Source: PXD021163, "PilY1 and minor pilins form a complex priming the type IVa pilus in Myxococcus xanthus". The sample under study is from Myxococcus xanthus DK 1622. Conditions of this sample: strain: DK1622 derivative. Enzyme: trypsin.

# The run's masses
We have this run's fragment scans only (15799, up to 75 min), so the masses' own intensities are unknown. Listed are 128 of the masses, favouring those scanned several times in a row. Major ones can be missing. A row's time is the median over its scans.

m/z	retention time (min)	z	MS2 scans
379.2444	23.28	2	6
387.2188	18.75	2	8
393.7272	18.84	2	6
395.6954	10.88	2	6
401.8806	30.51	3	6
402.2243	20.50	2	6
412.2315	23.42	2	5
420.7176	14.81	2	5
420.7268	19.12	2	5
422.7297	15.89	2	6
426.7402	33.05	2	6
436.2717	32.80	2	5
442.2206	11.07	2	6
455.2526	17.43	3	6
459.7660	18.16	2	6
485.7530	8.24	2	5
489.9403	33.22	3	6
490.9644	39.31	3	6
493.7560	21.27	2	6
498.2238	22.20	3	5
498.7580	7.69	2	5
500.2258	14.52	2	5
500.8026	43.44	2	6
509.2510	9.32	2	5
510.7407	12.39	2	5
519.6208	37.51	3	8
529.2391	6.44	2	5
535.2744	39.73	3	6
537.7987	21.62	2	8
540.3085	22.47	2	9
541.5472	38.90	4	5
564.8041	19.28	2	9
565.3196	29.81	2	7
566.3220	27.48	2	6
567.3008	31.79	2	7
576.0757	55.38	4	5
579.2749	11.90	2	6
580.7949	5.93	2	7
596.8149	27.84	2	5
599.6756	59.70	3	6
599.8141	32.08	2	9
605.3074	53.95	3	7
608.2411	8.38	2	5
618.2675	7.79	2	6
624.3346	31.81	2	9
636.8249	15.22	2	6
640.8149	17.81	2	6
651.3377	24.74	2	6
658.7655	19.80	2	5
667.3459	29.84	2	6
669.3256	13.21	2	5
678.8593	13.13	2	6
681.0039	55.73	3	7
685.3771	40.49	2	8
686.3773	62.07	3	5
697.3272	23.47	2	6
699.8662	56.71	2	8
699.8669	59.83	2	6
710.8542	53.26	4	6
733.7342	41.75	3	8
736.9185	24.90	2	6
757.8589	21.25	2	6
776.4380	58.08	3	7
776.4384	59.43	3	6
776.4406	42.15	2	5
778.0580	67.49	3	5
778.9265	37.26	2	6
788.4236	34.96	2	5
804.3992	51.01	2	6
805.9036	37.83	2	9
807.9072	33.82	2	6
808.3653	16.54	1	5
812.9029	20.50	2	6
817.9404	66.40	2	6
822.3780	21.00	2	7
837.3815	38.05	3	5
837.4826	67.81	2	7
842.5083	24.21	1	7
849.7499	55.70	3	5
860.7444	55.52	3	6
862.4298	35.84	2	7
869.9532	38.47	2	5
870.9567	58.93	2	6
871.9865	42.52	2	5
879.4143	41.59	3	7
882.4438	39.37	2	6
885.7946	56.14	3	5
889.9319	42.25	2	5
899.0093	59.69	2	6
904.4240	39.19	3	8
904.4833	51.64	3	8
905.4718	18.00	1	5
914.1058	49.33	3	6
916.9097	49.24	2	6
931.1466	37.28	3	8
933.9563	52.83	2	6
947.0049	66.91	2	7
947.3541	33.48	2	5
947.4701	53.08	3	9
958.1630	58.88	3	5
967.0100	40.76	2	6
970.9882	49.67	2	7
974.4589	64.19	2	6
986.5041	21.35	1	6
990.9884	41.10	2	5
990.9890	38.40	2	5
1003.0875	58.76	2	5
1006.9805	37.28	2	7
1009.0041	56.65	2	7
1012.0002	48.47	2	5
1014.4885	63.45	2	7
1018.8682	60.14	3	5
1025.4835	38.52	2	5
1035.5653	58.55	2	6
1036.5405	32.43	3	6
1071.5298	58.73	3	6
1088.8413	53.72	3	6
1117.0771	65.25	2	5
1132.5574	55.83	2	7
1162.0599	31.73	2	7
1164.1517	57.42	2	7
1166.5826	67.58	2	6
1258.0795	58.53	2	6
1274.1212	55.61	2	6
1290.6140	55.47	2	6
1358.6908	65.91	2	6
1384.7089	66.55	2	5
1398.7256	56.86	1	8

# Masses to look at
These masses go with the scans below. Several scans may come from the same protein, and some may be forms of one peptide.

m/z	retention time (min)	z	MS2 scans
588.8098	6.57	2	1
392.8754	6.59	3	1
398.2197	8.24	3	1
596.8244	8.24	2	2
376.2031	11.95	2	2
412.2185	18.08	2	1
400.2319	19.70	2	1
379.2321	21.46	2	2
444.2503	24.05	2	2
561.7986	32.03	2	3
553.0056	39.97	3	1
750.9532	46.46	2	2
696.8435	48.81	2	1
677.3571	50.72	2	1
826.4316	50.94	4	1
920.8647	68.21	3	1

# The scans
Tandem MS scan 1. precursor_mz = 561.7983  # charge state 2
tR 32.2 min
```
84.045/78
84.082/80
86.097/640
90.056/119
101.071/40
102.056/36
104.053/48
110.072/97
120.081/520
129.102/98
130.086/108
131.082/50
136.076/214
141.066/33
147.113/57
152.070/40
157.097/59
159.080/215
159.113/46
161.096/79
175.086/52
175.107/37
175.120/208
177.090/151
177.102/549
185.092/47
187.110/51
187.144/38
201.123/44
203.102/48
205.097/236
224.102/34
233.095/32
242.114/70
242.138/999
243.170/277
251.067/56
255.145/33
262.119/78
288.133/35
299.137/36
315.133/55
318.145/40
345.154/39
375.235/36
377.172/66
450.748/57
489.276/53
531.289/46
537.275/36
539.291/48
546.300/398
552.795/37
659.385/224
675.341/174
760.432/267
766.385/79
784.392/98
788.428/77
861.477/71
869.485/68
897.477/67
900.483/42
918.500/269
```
ID: GFGTTLGNSLR [99%]
Annotation: 175.12: y1 | 375.24: y3 | 489.28: y4 | 546.30: y5 | 659.39: y6 | 760.43: y7 | 861.48: y8 | 918.50: y9 | 205.10: b2 | 262.12: b3 | 900.48: y9-H2O | 450.75: y9-H2O++ | 345.15: b4-H2O | 177.10: a2 | 552.80: p-H2O++ | 175.11: int TT-CO | 185.09: int TT-H2O | 201.12: int SL | 203.10: int TT | 86.10: immonium L/I | 120.08: immonium F
Likely interfering peptide: RGPIDTGSLLDANTVR, charge 3, m/z 562.30; its peaks: 539.29: b5 | 675.34: y6 | 784.39: b8 | 788.43: y7 | 897.48: b9

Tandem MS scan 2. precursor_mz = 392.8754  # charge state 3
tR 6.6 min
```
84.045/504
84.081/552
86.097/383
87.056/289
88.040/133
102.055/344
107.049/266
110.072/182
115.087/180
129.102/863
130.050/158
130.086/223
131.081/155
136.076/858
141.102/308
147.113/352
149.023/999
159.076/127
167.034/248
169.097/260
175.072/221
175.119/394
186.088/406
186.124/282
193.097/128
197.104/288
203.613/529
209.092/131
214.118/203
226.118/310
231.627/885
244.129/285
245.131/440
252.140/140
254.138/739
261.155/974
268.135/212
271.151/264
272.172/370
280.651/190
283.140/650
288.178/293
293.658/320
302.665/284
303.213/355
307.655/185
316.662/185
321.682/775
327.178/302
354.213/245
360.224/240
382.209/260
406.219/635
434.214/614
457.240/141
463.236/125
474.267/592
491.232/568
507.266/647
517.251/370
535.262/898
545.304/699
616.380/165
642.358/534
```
ID: GRGYTPANVNK [99%]
Annotation: 147.11: y1 | 261.16: y2 | 131.08: y2++ | 360.22: y3 | 474.27: y4 | 545.30: y5 | 642.36: y6 | 321.68: y6++ | 271.15: b3 | 434.21: b4 | 535.26: b5 | 268.14: b5++ | 316.66: b6++ | 129.10: y1-H2O | 130.09: y1-NH3 | 244.13: y2-NH3 | 457.24: y4-NH3 | 197.10: b2-NH3 | 517.25: b5-H2O | 307.66: b6-H2O++ | 406.22: a4 | 507.27: a5 | 283.14: int PAN | 382.21: int PANV | 84.08: immonium K-NH3 | 87.06: immonium N | 136.08: immonium Y

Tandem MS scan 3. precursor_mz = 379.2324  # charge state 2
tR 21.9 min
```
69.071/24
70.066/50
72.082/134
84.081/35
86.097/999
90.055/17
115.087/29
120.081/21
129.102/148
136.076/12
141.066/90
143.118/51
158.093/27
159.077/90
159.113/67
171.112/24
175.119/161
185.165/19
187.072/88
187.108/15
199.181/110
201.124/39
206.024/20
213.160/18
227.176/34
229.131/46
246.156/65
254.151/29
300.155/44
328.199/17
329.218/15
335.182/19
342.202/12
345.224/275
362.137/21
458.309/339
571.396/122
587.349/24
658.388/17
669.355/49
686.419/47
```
ID: ADILVAR [50%]; ADLLVAR [50%]
The I/L forms fit the peaks equally well.
Annotation under the best match: 175.12: y1 | 246.16: y2 | 345.22: y3 | 458.31: y4 | 571.40: y5 | 686.42: y6 | 187.07: b2 | 300.16: b3 | 158.09: y1-NH3 | 229.13: y2-NH3 | 328.20: y3-NH3 | 159.08: a2 | 143.12: int VA-CO | 171.11: int VA | 185.17: int LV-CO | 199.18: int IL-CO | 213.16: int LV | 227.18: int IL | 342.20: int DIL | 72.08: immonium V | 86.10: immonium L/I

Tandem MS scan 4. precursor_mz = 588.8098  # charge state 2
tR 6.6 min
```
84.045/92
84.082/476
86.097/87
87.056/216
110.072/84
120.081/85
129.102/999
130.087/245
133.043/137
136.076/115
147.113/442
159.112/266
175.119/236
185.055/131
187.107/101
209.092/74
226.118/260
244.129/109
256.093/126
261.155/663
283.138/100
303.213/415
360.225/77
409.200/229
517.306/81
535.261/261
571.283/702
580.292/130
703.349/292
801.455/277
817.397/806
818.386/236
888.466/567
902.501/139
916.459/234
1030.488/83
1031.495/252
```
Same neutral mass as scan 2, in a different charge state and at about the same time. Recurring here: scan 2's b5, y1, y2 and y3.
ID: GRGYTPANVNK [99%]
Annotation: 147.11: y1 | 261.16: y2 | 360.23: y3 | 535.26: b5 | 703.35: b7 | 817.40: b8 | 409.20: b8++ | 916.46: b9 | 1030.49: b10 | 129.10: y1-H2O | 130.09: y1-NH3 | 244.13: y2-NH3 | 888.47: y8-H2O | 580.29: p-NH3++ | 283.14: int PAN | 84.08: immonium K-NH3 | 87.06: immonium N | 136.08: immonium Y

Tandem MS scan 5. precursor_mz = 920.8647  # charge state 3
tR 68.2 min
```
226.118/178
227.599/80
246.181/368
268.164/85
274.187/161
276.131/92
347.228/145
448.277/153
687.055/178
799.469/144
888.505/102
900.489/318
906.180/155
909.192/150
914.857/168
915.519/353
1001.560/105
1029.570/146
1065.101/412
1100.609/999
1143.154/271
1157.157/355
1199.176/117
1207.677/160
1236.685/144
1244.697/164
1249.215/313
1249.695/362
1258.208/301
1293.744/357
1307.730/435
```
ID: GFGTTLGNSLRRVLLSSLQGAAITTVK [90%]
Annotation: 246.18: y2 | 347.23: y3 | 448.28: y4 | 888.51: y9 | 1029.57: b20++ | 1065.10: b21++ | 1100.61: b22++ | 1157.16: b23++ | 1207.68: b24++ | 1258.21: b25++ | 1307.73: b26++ | 1199.18: b24-NH3++ | 1249.22: b25-H2O++ | 1249.70: b25-NH3++ | 914.86: p-H2O+++

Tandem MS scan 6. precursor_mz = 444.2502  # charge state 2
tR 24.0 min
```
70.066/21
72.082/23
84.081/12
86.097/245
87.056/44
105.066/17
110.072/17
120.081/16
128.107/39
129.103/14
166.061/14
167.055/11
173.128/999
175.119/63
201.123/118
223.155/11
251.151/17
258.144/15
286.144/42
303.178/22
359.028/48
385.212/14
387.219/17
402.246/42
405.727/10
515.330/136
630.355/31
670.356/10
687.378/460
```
ID: SIGDLVQR [99%]
Annotation: 175.12: y1 | 303.18: y2 | 402.25: y3 | 515.33: y4 | 630.36: y5 | 687.38: y6 | 201.12: b2 | 258.14: b3 | 670.36: y6-NH3 | 173.13: a2 | 72.08: immonium V | 86.10: immonium L/I

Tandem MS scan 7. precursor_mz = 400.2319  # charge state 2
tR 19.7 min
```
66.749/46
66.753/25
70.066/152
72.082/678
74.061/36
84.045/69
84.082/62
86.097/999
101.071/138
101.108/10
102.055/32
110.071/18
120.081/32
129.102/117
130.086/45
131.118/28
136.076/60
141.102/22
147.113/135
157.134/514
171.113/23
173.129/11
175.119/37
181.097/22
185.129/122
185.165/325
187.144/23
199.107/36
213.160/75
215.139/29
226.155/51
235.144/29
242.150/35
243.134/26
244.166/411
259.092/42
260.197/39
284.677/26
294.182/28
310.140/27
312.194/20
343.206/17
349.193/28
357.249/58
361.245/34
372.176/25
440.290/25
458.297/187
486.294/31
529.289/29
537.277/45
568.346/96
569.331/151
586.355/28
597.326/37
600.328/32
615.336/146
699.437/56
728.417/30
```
ID: ALEELPK [99%]
Annotation: 147.11: y1 | 244.17: y2 | 357.25: y3 | 486.29: y4 | 615.34: y5 | 728.42: y6 | 185.13: b2 | 129.10: y1-H2O | 130.09: y1-NH3 | 226.16: y2-H2O | 597.33: y5-H2O | 157.13: a2 | 215.14: int LE-CO | 243.13: int LE | 259.09: int EE | 372.18: int LEE | 70.07: immonium P | 84.05: immonium E-H2O | 84.08: immonium K-NH3 | 86.10: immonium L/I | 101.11: immonium K | 102.06: immonium E
Likely interfering peptide: VLQPTLK, charge 2, m/z 399.76; its peaks: 213.16: b2 | 260.20: y2 | 361.25: y3 | 458.30: y4 | 586.36: y5 | 699.44: y6

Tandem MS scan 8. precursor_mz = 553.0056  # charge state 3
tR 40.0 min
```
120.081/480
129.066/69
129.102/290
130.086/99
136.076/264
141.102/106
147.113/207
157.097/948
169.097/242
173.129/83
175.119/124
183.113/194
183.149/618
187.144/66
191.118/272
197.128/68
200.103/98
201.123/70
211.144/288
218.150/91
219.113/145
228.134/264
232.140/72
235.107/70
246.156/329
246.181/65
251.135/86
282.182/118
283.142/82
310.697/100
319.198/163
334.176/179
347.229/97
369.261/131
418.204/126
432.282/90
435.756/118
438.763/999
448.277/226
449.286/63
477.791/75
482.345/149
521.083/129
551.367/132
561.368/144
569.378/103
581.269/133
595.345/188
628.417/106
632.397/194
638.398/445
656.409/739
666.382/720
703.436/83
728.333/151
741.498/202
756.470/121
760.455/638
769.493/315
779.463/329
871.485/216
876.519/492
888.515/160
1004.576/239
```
Relative to scan 5, this peptide measures about 1103.58 Da lighter. Shared peaks include scan 5's y2, y3, y4 and y9. Moved by the same mass, divided by the ion's charge: that scan's b20++ to 477.79 (b9++ here).
ID: RVLLSSLQGAAITTVK [99%]
Annotation: 147.11: y1 | 246.18: y2 | 347.23: y3 | 448.28: y4 | 632.40: y6 | 703.44: y7 | 760.46: y8 | 888.52: y9 | 369.26: b3 | 482.35: b4 | 569.38: b5 | 656.41: b6 | 769.49: b7 | 477.79: b9++ | 129.10: y1-H2O | 130.09: y1-NH3 | 871.49: y9-NH3 | 435.76: y9-H2O++ | 120.08: b2-NH3++ | 551.37: b5-H2O | 638.40: b6-H2O | 628.42: a6 | 741.50: a7 | 200.10: int GAA

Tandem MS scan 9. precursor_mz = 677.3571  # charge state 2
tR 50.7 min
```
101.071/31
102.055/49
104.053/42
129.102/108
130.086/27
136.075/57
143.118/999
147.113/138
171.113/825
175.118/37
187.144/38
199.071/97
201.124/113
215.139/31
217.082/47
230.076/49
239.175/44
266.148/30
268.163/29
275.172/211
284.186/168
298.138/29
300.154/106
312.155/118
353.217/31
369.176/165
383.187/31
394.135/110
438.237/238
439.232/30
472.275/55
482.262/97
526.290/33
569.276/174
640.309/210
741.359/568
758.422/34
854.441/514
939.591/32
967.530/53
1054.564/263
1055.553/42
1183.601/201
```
ID: AVESLLTAMYGAK [99%]
Annotation: 147.11: y1 | 275.17: y3 | 438.24: y4 | 569.28: y5 | 640.31: y6 | 741.36: y7 | 854.44: y8 | 967.53: y9 | 1054.56: y10 | 1183.60: y11 | 171.11: b2 | 300.15: b3 | 129.10: y1-H2O | 130.09: y1-NH3 | 201.12: y2-NH3 | 369.18: b4-H2O | 482.26: b5-H2O | 143.12: a2 | 187.14: int LT-CO | 199.07: int ES-H2O | 215.14: int LT | 217.08: int ES | 102.06: immonium E | 104.05: immonium M | 136.08: immonium Y

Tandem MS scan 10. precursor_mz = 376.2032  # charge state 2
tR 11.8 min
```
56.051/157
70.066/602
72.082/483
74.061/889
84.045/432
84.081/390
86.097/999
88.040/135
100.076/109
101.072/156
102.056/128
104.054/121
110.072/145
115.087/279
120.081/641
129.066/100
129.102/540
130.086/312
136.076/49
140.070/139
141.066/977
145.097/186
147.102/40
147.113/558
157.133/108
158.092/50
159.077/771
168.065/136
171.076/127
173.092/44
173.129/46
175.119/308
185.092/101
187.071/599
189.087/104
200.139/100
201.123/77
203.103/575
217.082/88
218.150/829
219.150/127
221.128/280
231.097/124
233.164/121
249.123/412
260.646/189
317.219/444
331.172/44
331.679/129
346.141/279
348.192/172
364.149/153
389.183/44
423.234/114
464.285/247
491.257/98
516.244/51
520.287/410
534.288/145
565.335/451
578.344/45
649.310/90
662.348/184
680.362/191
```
ID: ADTFVAK [99%]
Annotation: 147.11: y1 | 218.15: y2 | 317.22: y3 | 464.29: y4 | 565.34: y5 | 680.36: y6 | 187.07: b2 | 129.10: y1-H2O | 130.09: y1-NH3 | 200.14: y2-H2O | 201.12: y2-NH3 | 662.35: y6-H2O | 331.68: y6-H2O++ | 516.24: b5-H2O | 159.08: a2 | 346.14: int DTF-H2O | 348.19: int TFV | 364.15: int DTF | 72.08: immonium V | 74.06: immonium T | 84.08: immonium K-NH3 | 88.04: immonium D | 120.08: immonium F

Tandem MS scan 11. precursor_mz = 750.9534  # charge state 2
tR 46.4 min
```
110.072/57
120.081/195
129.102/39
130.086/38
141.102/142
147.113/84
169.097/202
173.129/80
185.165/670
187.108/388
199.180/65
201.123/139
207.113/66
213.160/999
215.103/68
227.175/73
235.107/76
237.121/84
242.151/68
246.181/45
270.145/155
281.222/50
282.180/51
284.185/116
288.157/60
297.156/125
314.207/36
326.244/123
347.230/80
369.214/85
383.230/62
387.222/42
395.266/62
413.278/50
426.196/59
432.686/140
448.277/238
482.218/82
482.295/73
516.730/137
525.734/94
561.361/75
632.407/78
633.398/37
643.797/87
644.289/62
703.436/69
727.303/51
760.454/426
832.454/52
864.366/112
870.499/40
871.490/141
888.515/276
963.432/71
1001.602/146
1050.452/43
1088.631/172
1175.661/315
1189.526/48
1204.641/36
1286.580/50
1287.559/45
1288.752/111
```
Relative to scan 8, the neutral mass is about 156.10 Da lighter. The peaks in common include that scan's y1, y2, y3, y4, y7, y8 and y9. Moved by the same mass: that scan's b3 to 213.16 (b2 here), b4 to 326.24 (b3 here), b5 to 413.28 (b4 here).
ID: VLLSSLQGAAITTVK [99%]
Annotation: 147.11: y1 | 246.18: y2 | 347.23: y3 | 448.28: y4 | 561.36: y5 | 703.44: y7 | 760.45: y8 | 888.52: y9 | 1001.60: y10 | 1088.63: y11 | 1175.66: y12 | 1288.75: y13 | 213.16: b2 | 326.24: b3 | 413.28: b4 | 129.10: y1-H2O | 130.09: y1-NH3 | 870.50: y9-H2O | 871.49: y9-NH3 | 395.27: b4-H2O | 482.30: b5-H2O | 185.17: a2 | 173.13: int LS-CO | 199.18: int LL-CO | 201.12: int LS | 227.18: int LL | 242.15: int LQ | 270.15: int LSS-H2O | 288.16: int LSS | 314.21: int LLS | 387.22: int AITT

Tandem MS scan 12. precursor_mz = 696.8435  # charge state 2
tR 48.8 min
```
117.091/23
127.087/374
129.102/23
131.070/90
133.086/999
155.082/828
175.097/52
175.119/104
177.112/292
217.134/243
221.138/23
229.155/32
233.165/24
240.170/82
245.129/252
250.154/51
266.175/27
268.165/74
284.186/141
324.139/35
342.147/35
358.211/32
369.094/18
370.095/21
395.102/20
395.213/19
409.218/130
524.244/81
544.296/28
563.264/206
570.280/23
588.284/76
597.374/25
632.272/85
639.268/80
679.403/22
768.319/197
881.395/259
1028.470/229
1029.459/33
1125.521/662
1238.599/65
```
ID: GPLPFIEDDYAR [99%]
Annotation: 175.12: y1 | 409.22: y3 | 524.24: y4 | 639.27: y5 | 768.32: y6 | 881.40: y7 | 1028.47: y8 | 1125.52: y9 | 563.26: y9++ | 1238.60: y10 | 155.08: b2 | 268.17: b3 | 250.15: b3-H2O | 127.09: a2 | 240.17: a3 | 217.13: int PF-CO | 245.13: int PF | 358.21: int LPF

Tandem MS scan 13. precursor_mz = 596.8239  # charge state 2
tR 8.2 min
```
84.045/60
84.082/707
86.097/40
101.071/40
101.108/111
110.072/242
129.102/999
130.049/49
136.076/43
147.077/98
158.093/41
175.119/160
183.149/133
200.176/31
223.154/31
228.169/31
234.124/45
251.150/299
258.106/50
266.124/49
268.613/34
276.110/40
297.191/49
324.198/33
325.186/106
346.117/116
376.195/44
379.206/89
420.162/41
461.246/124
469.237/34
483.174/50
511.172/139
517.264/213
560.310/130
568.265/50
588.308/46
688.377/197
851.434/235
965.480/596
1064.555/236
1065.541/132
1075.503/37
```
ID: KVNYQVTNAR [99%]
Annotation: 175.12: y1 | 461.25: y4 | 560.31: y5 | 688.38: y6 | 851.43: y7 | 965.48: y8 | 1064.56: y9 | 228.17: b2 | 158.09: y1-NH3 | 324.20: b3-H2O | 325.19: b3-NH3 | 101.11: a1 | 200.18: a2 | 588.31: p-NH3++ | 84.05: immonium Q-NH3 | 84.08: immonium K-NH3 | 101.07: immonium Q | 136.08: immonium Y

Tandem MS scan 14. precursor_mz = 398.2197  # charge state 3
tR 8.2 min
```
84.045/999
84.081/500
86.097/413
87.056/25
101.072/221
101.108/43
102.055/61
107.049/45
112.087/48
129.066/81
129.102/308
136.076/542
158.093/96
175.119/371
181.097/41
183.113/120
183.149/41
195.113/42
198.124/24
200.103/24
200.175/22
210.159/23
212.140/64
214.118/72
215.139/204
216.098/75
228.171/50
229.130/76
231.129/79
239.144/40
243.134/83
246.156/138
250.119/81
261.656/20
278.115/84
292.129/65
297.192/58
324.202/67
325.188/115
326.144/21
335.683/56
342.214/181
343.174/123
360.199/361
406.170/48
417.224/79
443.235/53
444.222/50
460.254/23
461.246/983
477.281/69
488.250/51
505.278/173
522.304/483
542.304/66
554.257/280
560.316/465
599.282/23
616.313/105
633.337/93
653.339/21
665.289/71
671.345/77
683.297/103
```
Same neutral mass as scan 13, in a different charge state and at about the same time. The peaks in common include that scan's b2, y1, y4 and y5.
ID: KVNYQVTNAR [99%]
Annotation: 175.12: y1 | 246.16: y2 | 360.20: y3 | 461.25: y4 | 231.13: y4++ | 560.32: y5 | 228.17: b2 | 342.21: b3 | 505.28: b4 | 633.34: b5 | 158.09: y1-NH3 | 229.13: y2-NH3 | 343.17: y3-NH3 | 443.24: y4-H2O | 444.22: y4-NH3 | 542.30: y5-H2O | 671.35: y6-NH3 | 335.68: y6-H2O++ | 210.16: b2-H2O | 324.20: b3-H2O | 325.19: b3-NH3 | 488.25: b4-NH3 | 616.31: b5-NH3 | 101.11: a1 | 200.18: a2 | 477.28: a4 | 214.12: int VN | 216.10: int TN | 250.12: int NY-CO | 278.12: int NY | 292.13: int YQ | 406.17: int NYQ | 84.05: immonium Q-NH3 | 84.08: immonium K-NH3 | 87.06: immonium N | 101.07: immonium Q | 112.09: immonium R-NH3 | 136.08: immonium Y

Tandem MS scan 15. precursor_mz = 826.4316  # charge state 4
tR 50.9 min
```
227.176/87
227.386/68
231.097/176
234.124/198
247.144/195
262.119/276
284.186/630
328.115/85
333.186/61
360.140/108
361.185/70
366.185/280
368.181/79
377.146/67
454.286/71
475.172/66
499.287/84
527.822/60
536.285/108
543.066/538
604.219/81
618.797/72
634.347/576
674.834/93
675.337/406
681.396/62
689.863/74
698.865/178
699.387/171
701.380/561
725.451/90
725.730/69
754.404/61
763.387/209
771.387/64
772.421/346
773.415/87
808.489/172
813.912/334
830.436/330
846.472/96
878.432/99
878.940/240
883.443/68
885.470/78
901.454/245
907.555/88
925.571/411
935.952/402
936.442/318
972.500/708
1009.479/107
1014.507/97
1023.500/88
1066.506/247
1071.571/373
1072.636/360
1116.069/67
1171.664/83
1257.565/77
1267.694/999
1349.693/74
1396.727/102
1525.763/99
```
ID: IIKEQLTVFVNFDETEEPVVAEAPKEEAK [99%]
Annotation: 701.38: y6 | 772.42: y7 | 901.45: y8 | 972.50: y9 | 1071.57: y10 | 536.29: y10++ | 1267.69: y12 | 634.35: y12++ | 1396.73: y13 | 698.87: y13++ | 1525.76: y14 | 763.39: y14++ | 813.91: y15++ | 878.43: y16++ | 935.95: y17++ | 1009.48: y18++ | 1066.51: y19++ | 227.18: b2 | 725.45: b6 | 925.57: b8 | 1072.64: b9 | 754.40: y7-H2O | 883.44: y8-H2O | 689.86: y13-H2O++ | 808.49: b7-H2O | 907.56: b8-H2O | 454.29: b8-H2O++ | 527.82: b9-H2O++ | 830.44: b14-NH3++ | 231.10: int ET | 234.12: int NF-CO | 247.14: int VF | 262.12: int NF | 360.14: int ETE | 361.19: int FVN | 377.15: int NFD | 499.29: int IKEQ

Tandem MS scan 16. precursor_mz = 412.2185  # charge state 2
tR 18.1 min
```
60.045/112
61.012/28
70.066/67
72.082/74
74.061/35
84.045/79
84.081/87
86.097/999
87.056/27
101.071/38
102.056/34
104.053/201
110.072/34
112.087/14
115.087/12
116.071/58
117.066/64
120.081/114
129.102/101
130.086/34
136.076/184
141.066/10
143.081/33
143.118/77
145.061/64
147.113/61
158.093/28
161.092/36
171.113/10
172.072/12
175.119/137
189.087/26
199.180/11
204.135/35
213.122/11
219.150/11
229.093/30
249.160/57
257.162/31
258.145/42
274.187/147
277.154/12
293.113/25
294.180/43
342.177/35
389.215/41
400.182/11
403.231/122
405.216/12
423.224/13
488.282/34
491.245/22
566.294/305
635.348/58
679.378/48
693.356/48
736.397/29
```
ID: SGLYEVR [99%]
Annotation: 175.12: y1 | 274.19: y2 | 403.23: y3 | 566.29: y4 | 679.38: y5 | 736.40: y6 | 145.06: b2 | 258.15: b3 | 158.09: y1-NH3 | 257.16: y2-NH3 | 60.05: a1 | 117.07: a2 | 143.12: int GL-CO | 171.11: int GL | 249.16: int LY-CO | 277.15: int LY | 293.11: int YE | 72.08: immonium V | 84.05: immonium E-H2O | 86.10: immonium L/I | 102.06: immonium E | 112.09: immonium R-NH3 | 136.08: immonium Y

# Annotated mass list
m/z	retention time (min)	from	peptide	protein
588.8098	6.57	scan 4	GRGYTPANVNK	rpoA
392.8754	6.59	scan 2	GRGYTPANVNK	rpoA
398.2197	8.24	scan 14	KVNYQVTNAR	rpoA
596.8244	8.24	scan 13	KVNYQVTNAR	rpoA
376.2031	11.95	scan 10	ADTFVAK	rpoA
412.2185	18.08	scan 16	SGLYEVR	Tetratricopeptide repeat protein (Q1CX67)
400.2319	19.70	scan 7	ALEELPK	Tetratricopeptide repeat protein (Q1CX67)
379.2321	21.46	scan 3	ADILVAR (I or L uncertain)	Tetratricopeptide repeat protein (Q1CX67)
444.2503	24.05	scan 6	SIGDLVQR	rpoA
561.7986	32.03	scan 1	GFGTTLGNSLR	rpoA
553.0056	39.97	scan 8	RVLLSSLQGAAITTVK	rpoA
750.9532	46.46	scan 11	VLLSSLQGAAITTVK	rpoA
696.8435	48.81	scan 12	GPLPFIEDDYAR	Tetratricopeptide repeat protein (Q1CX67)
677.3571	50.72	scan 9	AVESLLTAMYGAK	Tetratricopeptide repeat protein (Q1CX67)
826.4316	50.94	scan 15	IIKEQLTVFVNFDETEEPVVAEAPKEEAK	rpoA
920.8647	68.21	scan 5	GFGTTLGNSLRRVLLSSLQGAAITTVK	rpoA

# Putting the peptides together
- Scans 1, 2, 4, 5, 6, 8, 10, 11, 13, 14 and 15: 9 peptides of DNA-directed RNA polymerase subunit alpha (rpoA, Q1D748). These scans cover residues 2-8, 41-67, 155-165, 185-194, 226-254 and 283-290 of its 340 residues.
- Scans 3, 7, 9, 12 and 16: 5 peptides of Tetratricopeptide repeat protein (MXAN_6891, Q1CX67). These scans cover residues 33-44, 196-208, 217-223, 279-285 and 400-406 of its 451 residues.